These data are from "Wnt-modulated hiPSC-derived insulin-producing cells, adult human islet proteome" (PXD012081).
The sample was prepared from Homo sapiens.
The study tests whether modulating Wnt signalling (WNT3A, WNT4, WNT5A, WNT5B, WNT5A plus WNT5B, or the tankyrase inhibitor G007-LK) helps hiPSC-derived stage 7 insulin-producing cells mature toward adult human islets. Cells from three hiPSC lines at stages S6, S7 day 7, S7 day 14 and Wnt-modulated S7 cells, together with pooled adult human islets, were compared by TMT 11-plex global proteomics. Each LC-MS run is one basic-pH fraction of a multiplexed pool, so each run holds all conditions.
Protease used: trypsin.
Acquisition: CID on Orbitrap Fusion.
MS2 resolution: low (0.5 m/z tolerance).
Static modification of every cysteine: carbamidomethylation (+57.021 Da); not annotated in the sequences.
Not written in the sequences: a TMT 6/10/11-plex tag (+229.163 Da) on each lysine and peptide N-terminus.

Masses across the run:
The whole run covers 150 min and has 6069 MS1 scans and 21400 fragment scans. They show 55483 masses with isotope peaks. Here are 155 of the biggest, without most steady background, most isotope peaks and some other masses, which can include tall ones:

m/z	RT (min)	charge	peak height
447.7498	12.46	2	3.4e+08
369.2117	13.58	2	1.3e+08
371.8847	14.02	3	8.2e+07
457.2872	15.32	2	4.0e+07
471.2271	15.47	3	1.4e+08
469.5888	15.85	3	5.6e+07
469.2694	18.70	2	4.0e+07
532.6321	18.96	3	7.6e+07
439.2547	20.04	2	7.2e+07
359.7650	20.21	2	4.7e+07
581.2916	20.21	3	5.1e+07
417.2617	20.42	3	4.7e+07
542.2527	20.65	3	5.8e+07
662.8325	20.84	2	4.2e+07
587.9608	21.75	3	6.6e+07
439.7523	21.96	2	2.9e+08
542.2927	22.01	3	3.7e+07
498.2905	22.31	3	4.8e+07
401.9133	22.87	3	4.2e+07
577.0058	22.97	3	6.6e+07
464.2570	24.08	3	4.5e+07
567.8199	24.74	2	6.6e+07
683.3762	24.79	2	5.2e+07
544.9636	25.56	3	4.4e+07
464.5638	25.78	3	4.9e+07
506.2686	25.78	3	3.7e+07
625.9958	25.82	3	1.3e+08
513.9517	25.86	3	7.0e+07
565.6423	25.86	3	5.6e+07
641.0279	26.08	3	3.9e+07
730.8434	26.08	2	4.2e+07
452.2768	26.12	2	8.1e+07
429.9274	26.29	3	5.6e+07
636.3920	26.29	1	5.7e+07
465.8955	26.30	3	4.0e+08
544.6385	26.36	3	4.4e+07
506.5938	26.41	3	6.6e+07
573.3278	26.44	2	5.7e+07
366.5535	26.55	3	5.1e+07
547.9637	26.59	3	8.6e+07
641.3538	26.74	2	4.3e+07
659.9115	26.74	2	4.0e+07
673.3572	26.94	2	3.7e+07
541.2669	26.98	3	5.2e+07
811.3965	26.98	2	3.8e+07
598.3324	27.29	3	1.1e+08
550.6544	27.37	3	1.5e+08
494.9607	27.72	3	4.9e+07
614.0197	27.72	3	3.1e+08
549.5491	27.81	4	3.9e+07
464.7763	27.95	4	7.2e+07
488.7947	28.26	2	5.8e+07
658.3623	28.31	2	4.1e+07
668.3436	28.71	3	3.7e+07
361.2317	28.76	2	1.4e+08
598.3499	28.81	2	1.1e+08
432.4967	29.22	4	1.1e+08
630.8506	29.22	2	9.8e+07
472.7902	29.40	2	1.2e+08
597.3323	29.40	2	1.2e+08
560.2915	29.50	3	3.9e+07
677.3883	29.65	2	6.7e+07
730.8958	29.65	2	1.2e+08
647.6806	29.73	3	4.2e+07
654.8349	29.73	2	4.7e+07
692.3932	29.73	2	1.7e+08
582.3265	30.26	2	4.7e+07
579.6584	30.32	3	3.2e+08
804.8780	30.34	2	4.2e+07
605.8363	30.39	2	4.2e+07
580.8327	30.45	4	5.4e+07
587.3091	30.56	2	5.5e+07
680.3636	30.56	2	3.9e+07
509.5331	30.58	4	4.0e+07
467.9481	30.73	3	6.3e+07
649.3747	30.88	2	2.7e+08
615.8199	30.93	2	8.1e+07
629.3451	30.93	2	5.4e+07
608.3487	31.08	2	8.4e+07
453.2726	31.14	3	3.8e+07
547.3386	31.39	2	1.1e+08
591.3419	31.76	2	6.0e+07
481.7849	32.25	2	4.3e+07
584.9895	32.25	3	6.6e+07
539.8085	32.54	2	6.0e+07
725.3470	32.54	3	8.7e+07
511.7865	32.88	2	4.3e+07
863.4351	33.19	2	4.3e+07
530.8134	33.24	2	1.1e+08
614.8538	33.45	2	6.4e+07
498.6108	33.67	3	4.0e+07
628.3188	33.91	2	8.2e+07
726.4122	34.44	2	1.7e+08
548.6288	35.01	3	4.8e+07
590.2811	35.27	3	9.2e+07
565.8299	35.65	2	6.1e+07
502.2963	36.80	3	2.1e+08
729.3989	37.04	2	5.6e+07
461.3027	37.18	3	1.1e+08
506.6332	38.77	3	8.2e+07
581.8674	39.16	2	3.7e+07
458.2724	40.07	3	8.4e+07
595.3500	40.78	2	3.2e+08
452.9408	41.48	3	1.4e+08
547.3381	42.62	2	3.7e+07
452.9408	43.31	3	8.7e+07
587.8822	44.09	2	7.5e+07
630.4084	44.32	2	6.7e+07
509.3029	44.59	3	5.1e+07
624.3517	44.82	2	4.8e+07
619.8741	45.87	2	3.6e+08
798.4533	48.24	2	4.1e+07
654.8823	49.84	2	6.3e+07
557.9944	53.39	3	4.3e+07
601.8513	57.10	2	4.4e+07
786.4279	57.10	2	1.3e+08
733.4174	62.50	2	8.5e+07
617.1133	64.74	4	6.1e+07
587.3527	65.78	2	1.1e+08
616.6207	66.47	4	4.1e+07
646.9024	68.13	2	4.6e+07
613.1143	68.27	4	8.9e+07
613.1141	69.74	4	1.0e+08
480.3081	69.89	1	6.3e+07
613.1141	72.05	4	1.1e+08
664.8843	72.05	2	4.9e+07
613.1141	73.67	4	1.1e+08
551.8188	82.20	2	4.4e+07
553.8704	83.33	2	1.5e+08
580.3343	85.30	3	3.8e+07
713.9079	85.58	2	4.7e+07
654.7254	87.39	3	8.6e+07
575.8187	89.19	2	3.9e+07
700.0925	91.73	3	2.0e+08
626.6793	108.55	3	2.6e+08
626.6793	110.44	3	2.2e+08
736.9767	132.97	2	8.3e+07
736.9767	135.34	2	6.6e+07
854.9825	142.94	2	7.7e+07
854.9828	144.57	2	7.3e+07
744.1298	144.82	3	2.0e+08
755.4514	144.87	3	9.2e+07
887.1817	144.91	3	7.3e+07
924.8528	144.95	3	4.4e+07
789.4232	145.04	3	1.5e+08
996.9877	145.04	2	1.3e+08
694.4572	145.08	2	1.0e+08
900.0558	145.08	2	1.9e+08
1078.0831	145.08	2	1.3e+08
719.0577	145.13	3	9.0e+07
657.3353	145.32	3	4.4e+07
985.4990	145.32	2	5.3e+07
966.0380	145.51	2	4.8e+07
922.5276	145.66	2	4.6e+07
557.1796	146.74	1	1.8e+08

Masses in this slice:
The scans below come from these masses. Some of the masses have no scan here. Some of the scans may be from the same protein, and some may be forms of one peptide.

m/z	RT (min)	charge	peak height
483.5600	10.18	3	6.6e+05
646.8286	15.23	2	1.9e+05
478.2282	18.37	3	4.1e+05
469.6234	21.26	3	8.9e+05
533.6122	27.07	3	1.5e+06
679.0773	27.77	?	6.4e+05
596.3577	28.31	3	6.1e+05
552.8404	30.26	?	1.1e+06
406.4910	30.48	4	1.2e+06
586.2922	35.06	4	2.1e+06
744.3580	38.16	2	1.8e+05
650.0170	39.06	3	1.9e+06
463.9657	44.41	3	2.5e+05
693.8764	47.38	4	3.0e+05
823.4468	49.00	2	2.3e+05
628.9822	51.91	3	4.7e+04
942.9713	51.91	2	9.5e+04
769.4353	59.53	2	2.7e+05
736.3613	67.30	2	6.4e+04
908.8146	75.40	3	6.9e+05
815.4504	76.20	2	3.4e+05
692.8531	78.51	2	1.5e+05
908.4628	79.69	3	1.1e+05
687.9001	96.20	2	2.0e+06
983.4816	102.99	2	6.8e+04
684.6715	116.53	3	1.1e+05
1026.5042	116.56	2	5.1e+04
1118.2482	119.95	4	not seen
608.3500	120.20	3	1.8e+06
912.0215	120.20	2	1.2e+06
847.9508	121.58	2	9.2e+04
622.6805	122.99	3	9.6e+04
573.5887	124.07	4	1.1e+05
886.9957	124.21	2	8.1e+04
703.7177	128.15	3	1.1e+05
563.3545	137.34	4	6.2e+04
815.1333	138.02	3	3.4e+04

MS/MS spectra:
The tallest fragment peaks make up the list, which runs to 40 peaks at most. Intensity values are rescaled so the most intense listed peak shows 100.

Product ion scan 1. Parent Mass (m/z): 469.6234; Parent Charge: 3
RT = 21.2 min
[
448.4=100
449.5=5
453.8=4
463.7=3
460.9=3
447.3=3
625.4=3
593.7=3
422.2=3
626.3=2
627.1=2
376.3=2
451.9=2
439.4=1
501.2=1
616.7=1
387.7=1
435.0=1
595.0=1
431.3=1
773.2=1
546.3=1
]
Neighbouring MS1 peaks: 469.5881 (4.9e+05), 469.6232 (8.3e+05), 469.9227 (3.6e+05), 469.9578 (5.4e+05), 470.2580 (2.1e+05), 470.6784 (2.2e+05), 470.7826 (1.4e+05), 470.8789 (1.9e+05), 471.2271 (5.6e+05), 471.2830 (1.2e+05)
Assigned peaks: y2 = 447.3; b6-H2O²⁺ = 422.2; precursor-H2O³⁺ = 463.7
Leading candidate: RVAAM[Oxidation]SVAK
Confidence in the match: highly likely
Source protein: ATP-dependent RNA helicase DHX8 (DHX8, Q14562) (or a close relative)

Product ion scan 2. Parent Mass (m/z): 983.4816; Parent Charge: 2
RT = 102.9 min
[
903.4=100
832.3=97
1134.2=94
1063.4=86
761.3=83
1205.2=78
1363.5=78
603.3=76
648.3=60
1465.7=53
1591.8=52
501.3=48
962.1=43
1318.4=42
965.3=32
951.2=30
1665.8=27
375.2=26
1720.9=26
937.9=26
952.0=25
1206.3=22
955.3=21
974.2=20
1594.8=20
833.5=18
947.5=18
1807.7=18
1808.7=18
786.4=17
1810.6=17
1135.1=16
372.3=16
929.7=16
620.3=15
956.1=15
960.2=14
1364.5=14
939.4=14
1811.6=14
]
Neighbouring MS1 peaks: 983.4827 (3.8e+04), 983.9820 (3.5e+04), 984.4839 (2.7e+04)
Assigned peaks: y3 = 375.2; y5 = 603.3; y10 = 1063.4; y11 = 1134.2; y12 = 1205.2; y13 = 1318.4; y14 = 1465.7; y15 = 1594.8; y16 = 1665.8; b2 = 372.3; b3 = 501.3; b4 = 648.3; b5 = 761.3; b12 = 1363.5; b14 = 1591.8; b15 = 1720.9; a4 = 620.3; y8 or b6 = 832.3; y9 or b7 = 903.4; precursor-H2O²⁺ = 974.2; y11 13C = 1135.1; y12 13C = 1206.3; b12 13C = 1364.5
Leading candidate: AAEFLAACAGGDLDEAR
Confidence in the match: almost certain
Source protein: Protein phosphatase 1 regulatory subunit 12C (PPP1R12C, Q9BZL4)

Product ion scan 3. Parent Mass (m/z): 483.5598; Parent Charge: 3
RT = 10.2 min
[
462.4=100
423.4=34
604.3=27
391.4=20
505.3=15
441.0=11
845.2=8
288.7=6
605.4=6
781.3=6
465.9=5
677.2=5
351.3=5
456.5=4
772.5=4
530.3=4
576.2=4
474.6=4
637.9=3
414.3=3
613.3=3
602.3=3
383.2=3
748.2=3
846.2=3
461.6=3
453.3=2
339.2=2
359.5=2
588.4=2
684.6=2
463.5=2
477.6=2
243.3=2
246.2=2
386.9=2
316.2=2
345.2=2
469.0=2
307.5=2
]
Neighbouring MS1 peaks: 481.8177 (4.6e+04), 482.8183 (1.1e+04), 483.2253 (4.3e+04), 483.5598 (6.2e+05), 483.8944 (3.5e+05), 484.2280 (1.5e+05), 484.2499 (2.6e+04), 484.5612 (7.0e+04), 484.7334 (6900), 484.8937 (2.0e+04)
Assigned peaks: y2 = 246.2; y3 = 383.2; y4 = 530.3; y5 = 677.2; y5²⁺ = 339.2; y7 = 845.2; y7²⁺ = 423.4; b1 = 345.2; b2 = 505.3; b3 = 604.3; b5 = 772.5; b8²⁺ = 602.3; b9²⁺ = 637.9; a3 = 576.2; b3 13C = 605.4; y7 13C = 846.2
Leading candidate: DCVPAM[Oxidation]M[Oxidation]HAR
Confidence in the match: almost certain
Source protein: WASH complex subunit 4 (WASHC4, Q2M389)

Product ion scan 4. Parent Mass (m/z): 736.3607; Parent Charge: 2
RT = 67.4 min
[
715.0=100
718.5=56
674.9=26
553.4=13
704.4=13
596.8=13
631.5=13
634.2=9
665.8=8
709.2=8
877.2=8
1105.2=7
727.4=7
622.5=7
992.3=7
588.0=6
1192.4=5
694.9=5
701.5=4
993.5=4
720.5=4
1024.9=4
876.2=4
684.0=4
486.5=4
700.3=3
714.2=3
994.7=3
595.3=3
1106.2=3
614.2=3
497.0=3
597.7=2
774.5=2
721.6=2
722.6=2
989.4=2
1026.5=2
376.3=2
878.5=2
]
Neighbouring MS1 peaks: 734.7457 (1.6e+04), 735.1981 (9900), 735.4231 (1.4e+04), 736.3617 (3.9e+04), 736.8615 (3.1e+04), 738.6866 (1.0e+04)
Assigned peaks: y6 = 595.3; b7 = 877.2; b8 = 992.3; b9 = 1105.2; b10 = 1192.4; b8 13C = 993.5; b9 13C = 1106.2
Leading candidate: GLSASTMDLSSSS
Confidence in the match: highly likely
Source protein: Kinesin light chain 4 (KLC4, Q9NSK0)

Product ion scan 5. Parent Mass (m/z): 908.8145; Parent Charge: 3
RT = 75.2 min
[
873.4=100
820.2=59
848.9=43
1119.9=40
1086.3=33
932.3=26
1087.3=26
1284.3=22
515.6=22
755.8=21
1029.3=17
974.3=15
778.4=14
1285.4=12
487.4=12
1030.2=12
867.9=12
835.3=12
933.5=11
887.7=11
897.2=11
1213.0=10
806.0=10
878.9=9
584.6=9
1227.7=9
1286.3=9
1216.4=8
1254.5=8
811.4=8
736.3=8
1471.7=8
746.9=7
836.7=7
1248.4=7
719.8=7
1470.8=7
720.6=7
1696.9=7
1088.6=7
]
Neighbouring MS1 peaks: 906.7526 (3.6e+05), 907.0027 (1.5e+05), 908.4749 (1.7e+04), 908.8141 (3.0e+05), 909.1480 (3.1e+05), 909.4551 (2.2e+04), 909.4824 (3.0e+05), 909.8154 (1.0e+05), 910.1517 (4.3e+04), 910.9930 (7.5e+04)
Assigned peaks: y8 = 778.4; y9 = 835.3; y10 = 932.3; y11 = 1029.3; y11²⁺ = 515.6; y12 = 1086.3; y16 = 1470.8; y16²⁺ = 736.3; y23²⁺ = 1119.9; y25²⁺ = 1213.0; b3 = 487.4; b9²⁺ = 584.6; b10 = 1254.5; b12²⁺ = 719.8; b13²⁺ = 755.8; b14²⁺ = 820.2; b15²⁺ = 848.9; b16²⁺ = 897.2; b18²⁺ = 974.3; b14-NH3²⁺ or b14-H2O²⁺ = 811.4; y10 13C = 933.5; y11 13C = 1030.2; y12 13C = 1087.3; y16 13C = 1471.7
Leading candidate: AADRLPNLSSPSAEGPPGPPSGPAPR
Confidence in the match: highly likely
Source protein: Target of Myb1 membrane trafficking protein (TOM1, O60784)

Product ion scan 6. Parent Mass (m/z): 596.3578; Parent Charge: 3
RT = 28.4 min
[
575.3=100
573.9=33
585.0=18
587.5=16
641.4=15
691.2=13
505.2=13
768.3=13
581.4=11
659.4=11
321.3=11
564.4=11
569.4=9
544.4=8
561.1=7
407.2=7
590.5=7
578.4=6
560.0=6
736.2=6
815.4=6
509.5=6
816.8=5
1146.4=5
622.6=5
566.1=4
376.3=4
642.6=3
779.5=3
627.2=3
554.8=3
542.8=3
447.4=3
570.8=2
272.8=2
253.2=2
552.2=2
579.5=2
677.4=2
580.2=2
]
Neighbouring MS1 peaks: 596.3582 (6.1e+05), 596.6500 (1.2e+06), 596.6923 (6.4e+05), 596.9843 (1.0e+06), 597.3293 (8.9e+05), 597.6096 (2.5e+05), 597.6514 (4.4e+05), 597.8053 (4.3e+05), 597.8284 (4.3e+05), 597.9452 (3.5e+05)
Assigned peaks: y1 = 376.3; y2 = 447.4; y3 = 544.4; y3²⁺ = 272.8; y4 = 641.4; y4²⁺ = 321.3; b3 = 580.2; b4 = 677.4; b8²⁺ = 509.5; b9 = 1146.4; b9²⁺ = 573.9; b10²⁺ = 622.6; b4-H2O = 659.4; a3 = 552.2; precursor-H2O³⁺ = 590.5
Leading candidate: RPPPPTAAEPPAK
Confidence in the match: almost certain
Source protein: Insulinoma-associated protein 1 (INSM1, Q01101)

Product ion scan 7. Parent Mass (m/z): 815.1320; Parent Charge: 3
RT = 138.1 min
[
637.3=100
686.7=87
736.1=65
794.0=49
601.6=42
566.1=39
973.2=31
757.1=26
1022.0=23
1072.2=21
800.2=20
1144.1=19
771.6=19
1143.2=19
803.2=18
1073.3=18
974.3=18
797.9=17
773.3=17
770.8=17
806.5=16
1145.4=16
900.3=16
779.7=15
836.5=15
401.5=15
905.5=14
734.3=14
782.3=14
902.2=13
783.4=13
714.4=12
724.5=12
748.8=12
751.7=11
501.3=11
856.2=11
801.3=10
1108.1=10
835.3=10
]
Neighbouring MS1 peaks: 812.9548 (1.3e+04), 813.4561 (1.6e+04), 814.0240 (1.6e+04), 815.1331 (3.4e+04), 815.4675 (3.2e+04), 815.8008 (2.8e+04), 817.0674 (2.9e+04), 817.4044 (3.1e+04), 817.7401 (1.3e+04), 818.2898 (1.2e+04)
Assigned peaks: y7 = 902.2; y8 = 973.2; y9 = 1072.2; b5²⁺ = 501.3; b6²⁺ = 566.1; b7²⁺ = 601.6; b8²⁺ = 637.3; b9²⁺ = 686.7; b10²⁺ = 736.1; b11²⁺ = 771.6; b13²⁺ = 900.3; b15²⁺ = 1022.0; y6 or a3 = 773.3; y8 13C = 974.3; y9 13C = 1073.3
Leading candidate: TLKAEEAAVVAEQEDLLR
Confidence in the match: almost certain
Source protein: Golgin subfamily A member 1 (GOLGA1, Q92805)

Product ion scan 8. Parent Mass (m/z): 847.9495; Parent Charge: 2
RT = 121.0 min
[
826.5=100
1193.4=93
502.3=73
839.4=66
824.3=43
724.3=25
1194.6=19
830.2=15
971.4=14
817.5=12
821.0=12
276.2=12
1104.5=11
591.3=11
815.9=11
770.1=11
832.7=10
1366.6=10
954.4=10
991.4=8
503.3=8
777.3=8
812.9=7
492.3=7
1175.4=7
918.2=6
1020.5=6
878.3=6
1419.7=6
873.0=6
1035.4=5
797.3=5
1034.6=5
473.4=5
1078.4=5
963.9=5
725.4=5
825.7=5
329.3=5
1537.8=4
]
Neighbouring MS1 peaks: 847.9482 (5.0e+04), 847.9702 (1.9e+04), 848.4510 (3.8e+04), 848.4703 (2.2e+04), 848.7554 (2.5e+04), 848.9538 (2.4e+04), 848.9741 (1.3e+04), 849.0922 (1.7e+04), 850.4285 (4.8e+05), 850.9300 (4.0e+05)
Assigned peaks: y2 = 276.2; y4 = 502.3; y7 = 817.5; y9 = 1104.5; y11 = 1366.6; b1 = 329.3; b2 = 492.3; b3 = 591.3; b4 = 777.3; b5 = 878.3; b6 = 991.4; b7 = 1078.4; b8 = 1193.4; b10 = 1419.7; y4 13C = 503.3; b8 13C = 1194.6
Leading candidate: VYVWTLSDPETR
Confidence in the match: almost certain
Source protein: WD repeat-containing protein 1 (WDR1, O75083)

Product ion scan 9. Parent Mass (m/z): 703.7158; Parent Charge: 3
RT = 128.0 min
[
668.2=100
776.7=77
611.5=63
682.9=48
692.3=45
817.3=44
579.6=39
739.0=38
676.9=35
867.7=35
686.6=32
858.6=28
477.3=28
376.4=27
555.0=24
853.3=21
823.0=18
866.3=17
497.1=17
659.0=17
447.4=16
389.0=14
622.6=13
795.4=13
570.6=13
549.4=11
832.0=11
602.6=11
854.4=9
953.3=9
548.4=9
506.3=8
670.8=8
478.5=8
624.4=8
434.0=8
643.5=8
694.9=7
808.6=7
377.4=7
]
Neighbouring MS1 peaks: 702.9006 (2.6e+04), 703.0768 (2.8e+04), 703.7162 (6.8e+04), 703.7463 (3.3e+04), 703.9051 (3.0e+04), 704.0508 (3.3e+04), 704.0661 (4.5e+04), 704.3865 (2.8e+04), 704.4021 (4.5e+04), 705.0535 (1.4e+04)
Assigned peaks: y1 = 376.4; y2 = 477.3; y3 = 624.4; y5 = 853.3; y9²⁺ = 622.6; b5 = 795.4; b6 = 866.3; b9²⁺ = 579.6; b11²⁺ = 686.6; b13²⁺ = 817.3; b14²⁺ = 867.7; b14-H2O²⁺ = 858.6; y1 13C = 377.4; y5 13C = 854.4
Leading candidate: IPELLASGM[Oxidation]VDNM[Oxidation]TK
Confidence in the match: almost certain
Source protein: Leukocyte elastase inhibitor (SERPINB1, P30740)

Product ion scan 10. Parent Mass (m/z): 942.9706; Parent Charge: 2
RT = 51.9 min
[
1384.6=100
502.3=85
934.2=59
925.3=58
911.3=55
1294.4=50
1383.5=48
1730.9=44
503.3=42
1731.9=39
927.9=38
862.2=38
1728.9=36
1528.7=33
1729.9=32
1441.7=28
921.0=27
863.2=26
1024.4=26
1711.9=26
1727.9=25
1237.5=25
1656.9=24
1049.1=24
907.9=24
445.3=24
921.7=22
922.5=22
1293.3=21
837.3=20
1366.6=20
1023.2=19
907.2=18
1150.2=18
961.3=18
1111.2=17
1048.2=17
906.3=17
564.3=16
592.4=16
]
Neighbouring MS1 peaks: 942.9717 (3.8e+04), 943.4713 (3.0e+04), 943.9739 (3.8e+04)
Assigned peaks: y4 = 502.3; y8 = 862.2; y9 = 961.3; y10 = 1048.2; y13 = 1293.3; b3 = 445.3; b4 = 592.4; b7 = 837.3; b9 = 1023.2; b13 = 1383.5; b8-H2O = 906.3; a4 = 564.3; precursor-H2O²⁺ = 934.2; y8 13C = 863.2
Leading candidate: GASFGSTSVSGSEPVMR
Confidence in the match: highly likely
Source protein: Stonin-2 (STON2, Q8WXE9)

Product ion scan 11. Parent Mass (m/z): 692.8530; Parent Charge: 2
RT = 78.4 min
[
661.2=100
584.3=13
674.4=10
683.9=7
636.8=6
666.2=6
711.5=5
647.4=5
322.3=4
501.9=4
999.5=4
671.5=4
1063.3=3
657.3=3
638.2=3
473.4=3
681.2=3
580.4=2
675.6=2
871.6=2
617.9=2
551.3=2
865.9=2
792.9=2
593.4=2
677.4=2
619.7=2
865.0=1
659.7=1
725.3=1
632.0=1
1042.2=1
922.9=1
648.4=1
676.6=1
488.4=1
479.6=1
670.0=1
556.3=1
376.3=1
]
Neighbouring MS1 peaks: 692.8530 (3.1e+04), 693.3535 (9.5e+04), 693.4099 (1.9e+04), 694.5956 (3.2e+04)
Assigned peaks: y2 = 322.3; y5 = 711.5; b4 = 674.4; y4-H2O = 580.4; b4-NH3 = 657.3; precursor-H2O²⁺ = 683.9; b4 13C = 675.6
Leading candidate: LSEDLM[Oxidation]EFR
Confidence in the match: highly likely
Source protein: E3 ubiquitin-protein ligase TRAF7 (TRAF7, Q6Q0C0)

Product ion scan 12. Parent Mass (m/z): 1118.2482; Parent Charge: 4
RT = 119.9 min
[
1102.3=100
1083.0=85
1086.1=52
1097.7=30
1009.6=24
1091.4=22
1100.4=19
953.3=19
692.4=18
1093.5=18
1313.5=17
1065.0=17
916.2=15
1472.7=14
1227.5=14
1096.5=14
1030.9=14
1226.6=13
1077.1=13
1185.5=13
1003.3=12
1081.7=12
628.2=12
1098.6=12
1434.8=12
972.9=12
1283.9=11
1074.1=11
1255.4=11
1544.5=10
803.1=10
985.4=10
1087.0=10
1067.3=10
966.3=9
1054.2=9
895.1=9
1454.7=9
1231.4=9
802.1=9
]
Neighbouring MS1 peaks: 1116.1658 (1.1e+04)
Assigned peaks: y20²⁺ = 1283.9; y28³⁺ = 1185.5; b5 = 916.2; b6 = 1003.3; b8 = 1255.4; b8²⁺ = 628.2; b12²⁺ = 895.1; b18²⁺ = 1231.4; b6-H2O = 985.4; b9²⁺ or y10²⁺ = 692.4; a8 or y19²⁺ = 1227.5; y24²⁺ or b23²⁺ = 1544.5
Leading candidate: NYYFVSHDQMM[Oxidation]QDISNNEYLEYGSHEDAM[Oxidation]YGTK
Confidence in the match: about even
Also possible: NYYFVSHDQM[Oxidation]MQDISNNEYLEYGSHEDAM[Oxidation]YGTK, about even
Source protein: Peripheral plasma membrane protein CASK (CASK, O14936)

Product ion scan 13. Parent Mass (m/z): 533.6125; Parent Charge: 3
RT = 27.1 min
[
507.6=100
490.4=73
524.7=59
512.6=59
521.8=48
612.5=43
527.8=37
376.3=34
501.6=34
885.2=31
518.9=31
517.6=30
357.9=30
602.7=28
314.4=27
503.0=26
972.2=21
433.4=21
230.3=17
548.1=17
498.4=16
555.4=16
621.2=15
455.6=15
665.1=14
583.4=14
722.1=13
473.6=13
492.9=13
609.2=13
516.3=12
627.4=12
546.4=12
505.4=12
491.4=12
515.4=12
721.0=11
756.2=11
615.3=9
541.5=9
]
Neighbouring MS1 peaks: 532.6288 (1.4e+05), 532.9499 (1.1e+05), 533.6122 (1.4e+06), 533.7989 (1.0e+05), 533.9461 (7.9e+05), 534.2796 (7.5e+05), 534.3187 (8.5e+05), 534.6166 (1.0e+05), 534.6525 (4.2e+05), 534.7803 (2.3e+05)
Assigned peaks: y1 = 376.3; y2 = 490.4; y3 = 627.4; y3²⁺ = 314.4; y4²⁺ = 357.9; y8²⁺ = 621.2; b3 = 609.2; b4 = 756.2; b5 = 885.2; b6 = 972.2; b7²⁺ = 555.4; b8²⁺ = 612.5; b7-H2O²⁺ = 546.4; precursor-H2O³⁺ = 527.8; y2 13C = 491.4
Leading candidate: ESYFESHNK
Confidence in the match: almost certain
Source protein: Peregrin (BRPF1, P55201)

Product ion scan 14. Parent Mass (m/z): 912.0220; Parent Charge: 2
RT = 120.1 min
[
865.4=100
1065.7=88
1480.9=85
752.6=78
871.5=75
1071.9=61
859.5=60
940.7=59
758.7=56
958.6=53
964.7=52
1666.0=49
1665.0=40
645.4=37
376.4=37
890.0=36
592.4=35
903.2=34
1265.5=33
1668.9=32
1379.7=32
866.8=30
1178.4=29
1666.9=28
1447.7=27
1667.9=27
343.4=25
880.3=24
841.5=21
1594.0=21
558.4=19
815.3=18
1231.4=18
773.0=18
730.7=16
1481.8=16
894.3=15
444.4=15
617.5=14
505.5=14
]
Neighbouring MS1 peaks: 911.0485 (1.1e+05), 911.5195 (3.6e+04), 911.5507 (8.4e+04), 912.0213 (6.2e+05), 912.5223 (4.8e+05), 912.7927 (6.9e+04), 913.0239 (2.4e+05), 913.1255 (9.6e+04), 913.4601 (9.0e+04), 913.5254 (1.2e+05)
Assigned peaks: y1 = 376.4; y2 = 505.5; y3 = 592.4; y4 = 752.6; y5 = 865.4; y6 = 964.7; y7 = 1065.7; y8 = 1178.4; y9 = 1265.5; y10 = 1379.7; y11 = 1480.9; b1 = 343.4; b2 = 444.4; b3 = 558.4; b4 = 645.4; b5 = 758.7; b6 = 859.5; b7 = 958.6; b8 = 1071.9; b11 = 1447.7; b6-H2O = 841.5; a4 = 617.5; a5 = 730.7; precursor-H2O²⁺ = 903.2; y11 13C = 1481.8
Leading candidate: ITNSLTVLCSEK
Confidence in the match: almost certain
Source protein: Eukaryotic translation initiation factor 3 subunit J (EIF3J, O75822)

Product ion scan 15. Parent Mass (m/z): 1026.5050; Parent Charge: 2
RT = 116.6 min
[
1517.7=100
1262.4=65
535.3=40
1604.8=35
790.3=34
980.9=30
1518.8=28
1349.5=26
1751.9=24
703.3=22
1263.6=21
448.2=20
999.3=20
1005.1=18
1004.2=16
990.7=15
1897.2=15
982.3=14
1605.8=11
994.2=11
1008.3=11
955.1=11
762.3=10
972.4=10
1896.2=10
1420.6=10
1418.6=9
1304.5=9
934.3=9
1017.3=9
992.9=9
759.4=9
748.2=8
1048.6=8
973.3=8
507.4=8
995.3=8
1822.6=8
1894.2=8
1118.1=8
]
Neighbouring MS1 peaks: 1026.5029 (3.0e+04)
Assigned peaks: y6 = 748.2; y7 = 934.3; y10 = 1262.4; y11 = 1349.5; y12 = 1420.6; y13 = 1517.7; y13²⁺ = 759.4; y14 = 1604.8; y15 = 1751.9; b2 = 448.2; b5 = 703.3; b6 = 790.3; b10 = 1304.5; b11 = 1418.6; a3 = 507.4; a6 = 762.3; y4 or b3 = 535.3; precursor-H2O²⁺ = 1017.3; y13 13C = 1518.8; y14 13C = 1605.8
Leading candidate: AFSPASPCAWNVCVTR
Confidence in the match: almost certain
Source protein: Isoform 2 of Serine/threonine-protein phosphatase 6 regulatory subunit 2 (PPP6R2, O75170-2) (or a close relative)

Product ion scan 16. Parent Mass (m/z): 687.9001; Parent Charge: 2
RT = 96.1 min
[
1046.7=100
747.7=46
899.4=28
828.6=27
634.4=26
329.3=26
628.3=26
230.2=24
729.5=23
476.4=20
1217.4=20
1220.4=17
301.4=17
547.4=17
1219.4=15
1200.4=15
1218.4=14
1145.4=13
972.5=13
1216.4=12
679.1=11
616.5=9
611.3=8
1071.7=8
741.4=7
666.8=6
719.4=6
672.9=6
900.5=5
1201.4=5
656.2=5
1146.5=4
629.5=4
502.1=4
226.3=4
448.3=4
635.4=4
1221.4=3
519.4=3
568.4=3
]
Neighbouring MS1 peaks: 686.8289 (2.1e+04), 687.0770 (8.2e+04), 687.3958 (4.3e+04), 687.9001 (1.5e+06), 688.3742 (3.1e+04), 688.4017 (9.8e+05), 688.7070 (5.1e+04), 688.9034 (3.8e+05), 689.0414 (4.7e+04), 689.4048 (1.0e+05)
Assigned peaks: y5 = 628.3; y6 = 741.4; y7 = 828.6; y8 = 899.4; y9 = 1046.7; b1 = 329.3; b2 = 476.4; b3 = 547.4; b4 = 634.4; b5 = 747.7; b7 = 972.5; b8 = 1071.7; y5-NH3 = 611.3; b4-H2O = 616.5; b5-H2O = 729.5; a1 = 301.4; a2 = 448.3; a3 = 519.4; a5 = 719.4; precursor-H2O²⁺ = 679.1; y5 13C = 629.5; b4 13C = 635.4; y8 13C = 900.5
Leading candidate: VFASLPQVER
Confidence in the match: almost certain
Source protein: WD repeat-containing protein 1 (WDR1, O75083)

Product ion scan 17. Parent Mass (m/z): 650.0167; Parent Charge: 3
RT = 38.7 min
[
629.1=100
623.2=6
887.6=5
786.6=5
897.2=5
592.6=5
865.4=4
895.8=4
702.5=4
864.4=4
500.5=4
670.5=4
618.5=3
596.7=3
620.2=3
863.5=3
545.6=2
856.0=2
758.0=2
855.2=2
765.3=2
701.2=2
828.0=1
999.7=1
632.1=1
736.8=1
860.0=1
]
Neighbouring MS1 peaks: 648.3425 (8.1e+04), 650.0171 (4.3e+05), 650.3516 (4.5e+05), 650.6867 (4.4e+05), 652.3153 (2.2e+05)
Assigned peaks: y7 = 999.7; y7²⁺ = 500.5; y9²⁺ = 592.6; y12²⁺ = 758.0; y13²⁺ = 786.6; b4 = 618.5; b9²⁺ = 702.5; b13²⁺ = 887.6
Leading candidate: M[Oxidation]GPSFPSPKPGSER
Confidence in the match: highly likely
Source protein: Nectin-2 (NECTIN2, Q92692)

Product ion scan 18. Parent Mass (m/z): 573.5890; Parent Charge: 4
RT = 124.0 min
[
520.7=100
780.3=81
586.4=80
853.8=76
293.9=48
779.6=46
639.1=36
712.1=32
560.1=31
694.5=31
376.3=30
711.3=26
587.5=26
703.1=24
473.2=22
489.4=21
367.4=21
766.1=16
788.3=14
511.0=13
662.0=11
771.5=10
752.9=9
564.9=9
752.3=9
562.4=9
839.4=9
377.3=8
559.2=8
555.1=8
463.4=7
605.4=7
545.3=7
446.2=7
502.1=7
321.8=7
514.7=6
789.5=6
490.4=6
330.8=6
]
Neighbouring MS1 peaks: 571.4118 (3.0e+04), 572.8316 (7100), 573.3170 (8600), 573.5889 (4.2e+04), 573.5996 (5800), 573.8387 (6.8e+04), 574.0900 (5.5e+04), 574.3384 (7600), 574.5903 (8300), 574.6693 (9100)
Assigned peaks: y1 = 376.3; y2 = 489.4; y3 = 586.4; y3²⁺ = 293.9; y4²⁺ = 367.4; y9²⁺ = 639.1; y10²⁺ = 703.1; y11²⁺ = 752.9; y11³⁺ = 502.1; b2 = 446.2; b3 = 559.2; b4²⁺ = 330.8; b5 = 788.3; b9²⁺ = 605.4; b10²⁺ = 662.0; b11²⁺ = 711.3; b12²⁺ = 780.3; b12³⁺ = 520.7; b13²⁺ = 853.8; y1 13C = 377.3; y2 13C = 490.4; y3 13C = 587.5
Leading candidate: SELTQVQGHLVHFPLK
Confidence in the match: almost certain
Source protein: Phospholipase D2 (PLD2, O14939)

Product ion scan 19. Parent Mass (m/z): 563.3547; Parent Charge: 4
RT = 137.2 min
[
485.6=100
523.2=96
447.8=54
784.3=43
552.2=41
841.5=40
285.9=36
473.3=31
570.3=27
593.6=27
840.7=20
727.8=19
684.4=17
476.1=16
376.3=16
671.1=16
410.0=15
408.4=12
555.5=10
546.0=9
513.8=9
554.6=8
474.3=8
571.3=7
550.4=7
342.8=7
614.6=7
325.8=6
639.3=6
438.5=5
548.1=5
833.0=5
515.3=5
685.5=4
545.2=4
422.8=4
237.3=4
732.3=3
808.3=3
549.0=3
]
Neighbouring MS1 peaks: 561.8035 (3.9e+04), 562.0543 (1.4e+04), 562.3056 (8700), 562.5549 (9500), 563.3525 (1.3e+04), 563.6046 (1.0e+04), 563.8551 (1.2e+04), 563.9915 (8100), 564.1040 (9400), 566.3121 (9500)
Assigned peaks: y1 = 376.3; y2 = 473.3; y2²⁺ = 237.3; y3 = 570.3; y3²⁺ = 285.9; y4 = 684.4; y4²⁺ = 342.8; b3²⁺ = 408.4; b5²⁺ = 550.4; b6²⁺ = 614.6; b6³⁺ = 410.0; b7²⁺ = 671.1; b7³⁺ = 447.8; b8²⁺ = 727.8; b8³⁺ = 485.6; b9²⁺ = 784.3; b9³⁺ = 523.2; b10²⁺ = 841.5; b11³⁺ = 593.6; y2 13C = 474.3; y3 13C = 571.3; y4 13C = 685.5
Leading candidate: LKDFHQLLLNPPK
Confidence in the match: almost certain
Source protein: Isoform 2 of Serine/threonine-protein phosphatase 6 regulatory subunit 2 (PPP6R2, O75170-2) (or a close relative)

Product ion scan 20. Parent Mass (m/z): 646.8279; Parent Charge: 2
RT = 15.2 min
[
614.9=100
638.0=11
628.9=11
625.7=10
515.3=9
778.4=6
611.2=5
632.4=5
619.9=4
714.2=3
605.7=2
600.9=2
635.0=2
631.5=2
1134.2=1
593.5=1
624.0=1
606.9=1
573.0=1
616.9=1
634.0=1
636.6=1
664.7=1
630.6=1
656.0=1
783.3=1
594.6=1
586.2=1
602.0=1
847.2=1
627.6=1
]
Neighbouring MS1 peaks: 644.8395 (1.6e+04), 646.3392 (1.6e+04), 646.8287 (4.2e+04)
Assigned peaks: y7 = 778.4; b3 = 515.3; precursor-H2O²⁺ = 638.0
Leading candidate: GIDAM[Oxidation]NPSSR
Confidence in the match: about even
Source protein: Eukaryotic translation initiation factor 3 subunit J (EIF3J, O75822), if the peptide is right

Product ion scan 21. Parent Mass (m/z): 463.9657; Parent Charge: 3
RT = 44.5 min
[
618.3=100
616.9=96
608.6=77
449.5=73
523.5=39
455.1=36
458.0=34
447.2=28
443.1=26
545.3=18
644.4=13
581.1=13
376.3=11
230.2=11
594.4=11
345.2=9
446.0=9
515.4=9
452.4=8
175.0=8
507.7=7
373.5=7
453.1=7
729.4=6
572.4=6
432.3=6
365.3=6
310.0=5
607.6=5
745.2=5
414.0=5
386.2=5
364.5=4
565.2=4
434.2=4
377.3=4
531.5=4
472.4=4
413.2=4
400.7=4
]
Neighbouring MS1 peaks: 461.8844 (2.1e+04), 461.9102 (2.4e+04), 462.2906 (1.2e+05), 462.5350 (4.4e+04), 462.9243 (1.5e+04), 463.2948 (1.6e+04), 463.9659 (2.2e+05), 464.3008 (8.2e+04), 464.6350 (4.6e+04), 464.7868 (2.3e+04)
Assigned peaks: y1 = 175.0; y7²⁺ = 523.5; b1 = 345.2; b2 = 432.3; b3 = 545.3; b4 = 644.4; b7²⁺ = 608.6; y2-NH3 = 515.4; precursor-H2O³⁺ = 458.0
Leading candidate: DSLVTLKR
Confidence in the match: almost certain
Source protein: Intersectin-1 (ITSN1, Q15811)

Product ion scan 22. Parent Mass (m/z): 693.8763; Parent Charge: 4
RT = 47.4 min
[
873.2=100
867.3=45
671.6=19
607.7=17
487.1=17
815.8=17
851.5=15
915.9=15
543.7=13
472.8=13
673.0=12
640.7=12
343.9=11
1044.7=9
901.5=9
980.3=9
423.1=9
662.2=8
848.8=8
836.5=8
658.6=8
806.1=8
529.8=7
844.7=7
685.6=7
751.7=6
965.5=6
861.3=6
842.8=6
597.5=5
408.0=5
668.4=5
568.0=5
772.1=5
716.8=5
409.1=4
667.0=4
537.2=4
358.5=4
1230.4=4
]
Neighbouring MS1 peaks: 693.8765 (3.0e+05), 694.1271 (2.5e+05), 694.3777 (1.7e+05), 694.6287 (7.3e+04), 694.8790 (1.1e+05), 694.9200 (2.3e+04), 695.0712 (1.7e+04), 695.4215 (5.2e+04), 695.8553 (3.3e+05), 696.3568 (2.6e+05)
Assigned peaks: y6 = 685.6; y7²⁺ = 408.0; b3²⁺ = 423.1; b4²⁺ = 487.1; b5²⁺ = 543.7; b6²⁺ = 607.7; b7²⁺ = 671.6; b9²⁺ = 815.8; b11²⁺ = 915.9; b12²⁺ = 980.3; b13²⁺ = 1044.7; b18³⁺ = 867.3; y5-NH3 = 597.5; y6-NH3 = 668.4
Leading candidate: QKEQLQQCQAEEEAGLLRR
Confidence in the match: almost certain
Source protein: Serine/threonine-protein kinase TAO2 (TAOK2, Q9UL54)

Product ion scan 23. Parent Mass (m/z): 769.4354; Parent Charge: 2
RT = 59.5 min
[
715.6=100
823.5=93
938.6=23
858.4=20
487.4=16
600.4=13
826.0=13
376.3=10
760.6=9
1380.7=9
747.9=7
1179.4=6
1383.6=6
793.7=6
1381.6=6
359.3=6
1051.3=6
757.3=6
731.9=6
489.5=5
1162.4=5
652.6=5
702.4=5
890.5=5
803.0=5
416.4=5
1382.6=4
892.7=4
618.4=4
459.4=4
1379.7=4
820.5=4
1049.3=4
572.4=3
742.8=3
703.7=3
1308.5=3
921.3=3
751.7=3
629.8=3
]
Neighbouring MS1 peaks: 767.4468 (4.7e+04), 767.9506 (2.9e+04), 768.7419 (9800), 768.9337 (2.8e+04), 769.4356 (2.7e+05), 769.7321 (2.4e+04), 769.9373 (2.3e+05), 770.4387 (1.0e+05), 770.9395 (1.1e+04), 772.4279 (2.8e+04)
Assigned peaks: y1 = 376.3; y2 = 489.5; y3 = 652.6; y5 = 823.5; y6 = 938.6; b2 = 416.4; b3 = 487.4; b4 = 600.4; b5 = 715.6; a3 = 459.4; a4 = 572.4; a7 = 858.4; precursor-H2O²⁺ = 760.6
Leading candidate: EGALN[Deamidated]GNYLK
Confidence in the match: almost certain
Source protein: Formin-binding protein 4 (FNBP4, Q8N3X1)

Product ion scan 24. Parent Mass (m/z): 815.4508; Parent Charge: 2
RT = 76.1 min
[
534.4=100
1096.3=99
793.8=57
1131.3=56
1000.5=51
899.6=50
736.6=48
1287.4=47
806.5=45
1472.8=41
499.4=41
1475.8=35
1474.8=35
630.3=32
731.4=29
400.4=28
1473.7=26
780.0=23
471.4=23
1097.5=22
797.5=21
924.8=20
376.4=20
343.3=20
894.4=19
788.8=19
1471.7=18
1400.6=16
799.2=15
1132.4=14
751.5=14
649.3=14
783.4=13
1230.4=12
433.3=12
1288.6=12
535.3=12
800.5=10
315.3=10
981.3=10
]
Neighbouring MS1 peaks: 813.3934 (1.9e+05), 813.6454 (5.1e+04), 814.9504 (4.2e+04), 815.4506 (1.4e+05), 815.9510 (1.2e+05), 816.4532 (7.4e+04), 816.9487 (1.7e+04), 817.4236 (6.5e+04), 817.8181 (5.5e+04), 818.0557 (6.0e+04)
Assigned peaks: y1 = 376.4; y2 = 433.3; y3 = 534.4; y4 = 649.3; y5 = 736.6; y6 = 899.6; y7 = 1000.5; y8 = 1131.3; y9 = 1230.4; y10 = 1287.4; b1 = 343.3; b2 = 400.4; b3 = 499.4; b4 = 630.3; b5 = 731.4; b6 = 894.4; b8 = 1096.3; a1 = 315.3; a3 = 471.4; precursor-H2O²⁺ = 806.5; y3 13C = 535.3; b8 13C = 1097.5; y8 13C = 1132.4; y10 13C = 1288.6
Leading candidate: LGVMTYSDTGK
Confidence in the match: almost certain
Source protein: ATP-dependent zinc metalloprotease YME1L1 (YME1L1, Q96TA2)

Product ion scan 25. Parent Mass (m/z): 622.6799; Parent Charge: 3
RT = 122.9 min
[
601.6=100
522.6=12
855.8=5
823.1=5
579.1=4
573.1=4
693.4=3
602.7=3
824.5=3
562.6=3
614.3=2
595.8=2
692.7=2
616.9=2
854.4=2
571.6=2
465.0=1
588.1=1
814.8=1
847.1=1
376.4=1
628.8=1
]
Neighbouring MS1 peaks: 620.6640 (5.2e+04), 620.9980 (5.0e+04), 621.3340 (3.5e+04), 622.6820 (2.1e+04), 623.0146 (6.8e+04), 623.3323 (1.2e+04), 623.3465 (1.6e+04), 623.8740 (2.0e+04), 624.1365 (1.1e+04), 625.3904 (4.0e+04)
Assigned peaks: b5²⁺ = 522.6; b6²⁺ = 579.1
Leading candidate: DILKDLVEM[Oxidation]CR
Confidence in the match: almost certain
Source protein: Vacuolar protein sorting-associated protein 35 (VPS35, Q96QK1)

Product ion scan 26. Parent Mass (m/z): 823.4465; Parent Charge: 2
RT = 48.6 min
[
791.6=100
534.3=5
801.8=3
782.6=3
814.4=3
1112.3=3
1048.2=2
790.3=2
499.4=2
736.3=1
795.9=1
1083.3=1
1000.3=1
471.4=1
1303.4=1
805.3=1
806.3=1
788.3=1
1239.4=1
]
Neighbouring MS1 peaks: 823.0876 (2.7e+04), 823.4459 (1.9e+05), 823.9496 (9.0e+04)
Assigned peaks: y3 = 534.3; b8 = 1112.3; precursor-H2O²⁺ = 814.4
Leading candidate: LGVM[Oxidation]TYSDTGK
Confidence in the match: highly likely
Source protein: ATP-dependent zinc metalloprotease YME1L1 (YME1L1, Q96TA2)

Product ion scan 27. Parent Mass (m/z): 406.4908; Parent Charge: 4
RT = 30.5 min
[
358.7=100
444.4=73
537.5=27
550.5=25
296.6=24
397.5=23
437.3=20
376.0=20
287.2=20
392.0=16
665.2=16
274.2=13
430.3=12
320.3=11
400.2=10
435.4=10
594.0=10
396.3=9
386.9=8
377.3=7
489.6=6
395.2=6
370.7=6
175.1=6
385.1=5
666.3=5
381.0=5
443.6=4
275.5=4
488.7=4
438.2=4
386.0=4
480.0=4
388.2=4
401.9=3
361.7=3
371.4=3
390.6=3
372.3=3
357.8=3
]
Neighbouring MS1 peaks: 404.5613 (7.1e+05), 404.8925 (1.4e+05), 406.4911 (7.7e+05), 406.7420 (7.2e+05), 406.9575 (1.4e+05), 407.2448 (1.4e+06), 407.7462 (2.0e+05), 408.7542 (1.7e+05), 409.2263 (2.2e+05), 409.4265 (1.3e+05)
Assigned peaks: y1 = 175.1; y2 = 274.2; y3 = 437.3; b2²⁺ = 376.0; b3²⁺ = 444.4; b4²⁺ = 480.0; b4³⁺ = 320.3; b5²⁺ = 537.5; b5³⁺ = 358.7; b6²⁺ = 594.0; b6³⁺ = 396.3; y3 13C = 438.2
Leading candidate: KYHADLYVR
Confidence in the match: almost certain
Source protein: 1-acyl-sn-glycerol-3-phosphate acyltransferase delta (AGPAT4, Q9NRZ5)

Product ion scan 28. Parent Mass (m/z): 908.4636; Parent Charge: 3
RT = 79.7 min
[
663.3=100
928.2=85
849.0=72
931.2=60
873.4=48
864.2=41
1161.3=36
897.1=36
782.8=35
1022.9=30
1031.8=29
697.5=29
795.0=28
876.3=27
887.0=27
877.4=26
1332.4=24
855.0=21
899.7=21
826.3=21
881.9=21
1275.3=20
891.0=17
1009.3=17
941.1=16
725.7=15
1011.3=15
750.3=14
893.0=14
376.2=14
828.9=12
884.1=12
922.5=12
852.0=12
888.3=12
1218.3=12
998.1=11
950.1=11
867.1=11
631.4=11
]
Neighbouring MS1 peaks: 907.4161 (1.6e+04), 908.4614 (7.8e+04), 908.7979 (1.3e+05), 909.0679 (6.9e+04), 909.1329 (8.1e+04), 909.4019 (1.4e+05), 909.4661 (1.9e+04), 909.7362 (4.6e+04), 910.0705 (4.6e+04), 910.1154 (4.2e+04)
Assigned peaks: -
Leading candidate: none found

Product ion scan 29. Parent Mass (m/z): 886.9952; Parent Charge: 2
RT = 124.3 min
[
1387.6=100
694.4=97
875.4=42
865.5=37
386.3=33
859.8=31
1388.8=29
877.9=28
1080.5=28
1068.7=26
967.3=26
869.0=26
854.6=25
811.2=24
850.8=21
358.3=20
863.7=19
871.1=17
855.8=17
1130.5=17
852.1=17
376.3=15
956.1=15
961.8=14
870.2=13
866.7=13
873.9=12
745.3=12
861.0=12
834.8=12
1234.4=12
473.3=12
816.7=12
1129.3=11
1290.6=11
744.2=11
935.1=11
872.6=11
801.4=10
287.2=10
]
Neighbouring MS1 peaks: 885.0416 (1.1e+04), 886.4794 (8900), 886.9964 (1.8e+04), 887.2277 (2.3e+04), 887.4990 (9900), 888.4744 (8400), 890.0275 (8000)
Assigned peaks: y1 = 376.3; y6 = 967.3; y9 = 1290.6; y10 = 1387.6; y10²⁺ = 694.4; y11²⁺ = 744.2; b1 = 287.2; b2 = 386.3; a2 or y1-H2O = 358.3; y7 or b8 = 1080.5; precursor-H2O²⁺ = 877.9; y10 13C = 1388.8
Leading candidate: GVPPLLCNMGEK
Confidence in the match: almost certain
Source protein: tRNA (32-2'-O)-methyltransferase regulator THADA (THADA, Q6YHU6)

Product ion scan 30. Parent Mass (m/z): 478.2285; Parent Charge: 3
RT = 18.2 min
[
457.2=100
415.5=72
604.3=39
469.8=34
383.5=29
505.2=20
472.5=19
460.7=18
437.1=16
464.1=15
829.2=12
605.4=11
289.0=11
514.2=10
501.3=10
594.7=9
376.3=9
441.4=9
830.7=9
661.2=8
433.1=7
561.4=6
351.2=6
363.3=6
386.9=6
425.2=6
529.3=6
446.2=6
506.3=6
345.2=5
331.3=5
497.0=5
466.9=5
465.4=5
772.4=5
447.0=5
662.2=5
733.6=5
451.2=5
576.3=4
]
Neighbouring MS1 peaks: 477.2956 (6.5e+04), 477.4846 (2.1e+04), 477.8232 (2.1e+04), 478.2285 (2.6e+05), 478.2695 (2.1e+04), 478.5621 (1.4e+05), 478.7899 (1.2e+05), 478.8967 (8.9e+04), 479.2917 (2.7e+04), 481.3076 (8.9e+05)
Against scan 3, the neutral mass is about 15.99 Da lighter. The peaks in common include that scan's b1, b2, b3 and b5. Moved by the same mass, divided by the ion's charge: scan 3's b8²⁺ to 594.7, y4 to 514.2, y5 to 661.2, y5²⁺ to 331.3, y7²⁺ to 415.5.
Assigned peaks: y4 = 514.2; y5 = 661.2; y5²⁺ = 331.3; y7²⁺ = 415.5; b1 = 345.2; b2 = 505.2; b3 = 604.3; b5 = 772.4; b5²⁺ = 386.9; b6²⁺ = 460.7; b8²⁺ = 594.7; b6-H2O²⁺ = 451.2; a3 = 576.3; precursor-H2O³⁺ = 472.5; b2 13C = 506.3; b3 13C = 605.4
Leading candidate: DCVPAM[Oxidation]MHAR
Confidence in the match: highly likely
Source protein: WASH complex subunit 4 (WASHC4, Q2M389)

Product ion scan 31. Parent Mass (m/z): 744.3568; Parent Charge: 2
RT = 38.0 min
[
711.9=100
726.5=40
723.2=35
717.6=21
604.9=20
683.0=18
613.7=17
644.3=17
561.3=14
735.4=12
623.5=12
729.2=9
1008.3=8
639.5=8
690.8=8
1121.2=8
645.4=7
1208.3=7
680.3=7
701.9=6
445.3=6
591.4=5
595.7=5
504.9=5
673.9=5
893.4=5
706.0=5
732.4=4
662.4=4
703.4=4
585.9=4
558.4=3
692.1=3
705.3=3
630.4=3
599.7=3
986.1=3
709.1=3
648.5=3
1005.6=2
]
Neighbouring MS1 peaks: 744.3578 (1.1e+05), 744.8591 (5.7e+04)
Compared with scan 4, the neutral mass is about 15.99 Da heavier. Moved by the same mass: that scan's b7 to 893.4, b8 to 1008.3, b9 to 1121.2, b10 to 1208.3.
Assigned peaks: b7 = 893.4; b8 = 1008.3; b9 = 1121.2; b10 = 1208.3; precursor-H2O²⁺ = 735.4
Leading candidate: GLSASTM[Oxidation]DLSSSS
Confidence in the match: highly likely
Source protein: Kinesin light chain 4 (KLC4, Q9NSK0)

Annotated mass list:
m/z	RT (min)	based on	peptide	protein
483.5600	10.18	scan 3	DCVPAM[Oxidation]M[Oxidation]HAR	WASHC4
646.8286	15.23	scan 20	GIDAM[Oxidation]NPSSR (only a guess)	EIF3J, if the peptide is right
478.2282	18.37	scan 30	DCVPAM[Oxidation]MHAR	WASHC4
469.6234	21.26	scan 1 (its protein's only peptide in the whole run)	RVAAM[Oxidation]SVAK	DHX8 (or a close relative) (rests on one peptide)
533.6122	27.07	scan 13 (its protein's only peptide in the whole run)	ESYFESHNK	BRPF1 (rests on one peptide)
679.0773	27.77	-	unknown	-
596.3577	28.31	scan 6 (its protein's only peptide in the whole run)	RPPPPTAAEPPAK	INSM1 (rests on one peptide)
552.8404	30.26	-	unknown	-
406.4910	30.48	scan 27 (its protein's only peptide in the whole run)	KYHADLYVR	AGPAT4 (rests on one peptide)
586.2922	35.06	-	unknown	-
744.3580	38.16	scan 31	GLSASTM[Oxidation]DLSSSS	KLC4
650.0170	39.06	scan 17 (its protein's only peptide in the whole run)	M[Oxidation]GPSFPSPKPGSER	NECTIN2 (rests on one peptide)
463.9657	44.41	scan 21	DSLVTLKR	ITSN1
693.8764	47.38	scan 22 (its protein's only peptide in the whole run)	QKEQLQQCQAEEEAGLLRR	TAOK2 (rests on one peptide)
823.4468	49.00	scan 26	LGVM[Oxidation]TYSDTGK	YME1L1
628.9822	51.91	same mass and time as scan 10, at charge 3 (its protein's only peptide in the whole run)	GASFGSTSVSGSEPVMR	STON2 (rests on one peptide)
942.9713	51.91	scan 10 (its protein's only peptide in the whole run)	GASFGSTSVSGSEPVMR	STON2 (rests on one peptide)
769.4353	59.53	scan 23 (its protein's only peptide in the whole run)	EGALN[Deamidated]GNYLK	FNBP4 (rests on one peptide)
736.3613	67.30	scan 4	GLSASTMDLSSSS	KLC4
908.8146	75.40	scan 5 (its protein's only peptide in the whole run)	AADRLPNLSSPSAEGPPGPPSGPAPR	TOM1 (rests on one peptide)
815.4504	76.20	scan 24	LGVMTYSDTGK	YME1L1
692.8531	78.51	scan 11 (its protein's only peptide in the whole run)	LSEDLM[Oxidation]EFR	TRAF7 (rests on one peptide)
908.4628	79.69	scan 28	unknown	-
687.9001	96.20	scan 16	VFASLPQVER	WDR1
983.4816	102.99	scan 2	AAEFLAACAGGDLDEAR	PPP1R12C
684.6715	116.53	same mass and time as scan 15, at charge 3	AFSPASPCAWNVCVTR	PPP6R2 (or a close relative)
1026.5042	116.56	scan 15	AFSPASPCAWNVCVTR	PPP6R2 (or a close relative)
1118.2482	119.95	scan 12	NYYFVSHDQMM[Oxidation]QDISNNEYLEYGSHEDAM[Oxidation]YGTK (site uncertain)	CASK
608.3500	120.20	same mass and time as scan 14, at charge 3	ITNSLTVLCSEK	EIF3J
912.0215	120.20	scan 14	ITNSLTVLCSEK	EIF3J
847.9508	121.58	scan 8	VYVWTLSDPETR	WDR1
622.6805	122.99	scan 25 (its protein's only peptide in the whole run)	DILKDLVEM[Oxidation]CR	VPS35 (rests on one peptide)
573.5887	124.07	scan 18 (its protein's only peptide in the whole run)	SELTQVQGHLVHFPLK	PLD2 (rests on one peptide)
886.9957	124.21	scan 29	GVPPLLCNMGEK	THADA
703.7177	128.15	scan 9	IPELLASGM[Oxidation]VDNM[Oxidation]TK	SERPINB1
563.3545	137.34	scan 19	LKDFHQLLLNPPK	PPP6R2 (or a close relative)
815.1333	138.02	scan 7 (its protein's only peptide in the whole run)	TLKAEEAAVVAEQEDLLR	GOLGA1 (rests on one peptide)

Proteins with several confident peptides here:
- Scans 8 and 16: 2 peptides of WD repeat-containing protein 1 (WDR1, O75083). These scans cover residues 8-17 and 556-567 of its 606 residues.
- Scans 15 and 19: 2 peptides of Isoform 2 of Serine/threonine-protein phosphatase 6 regulatory subunit 2 (PPP6R2, O75170-2). These scans cover residues 312-324 and 765-780 of its 927 residues. Each could also come from a close relative.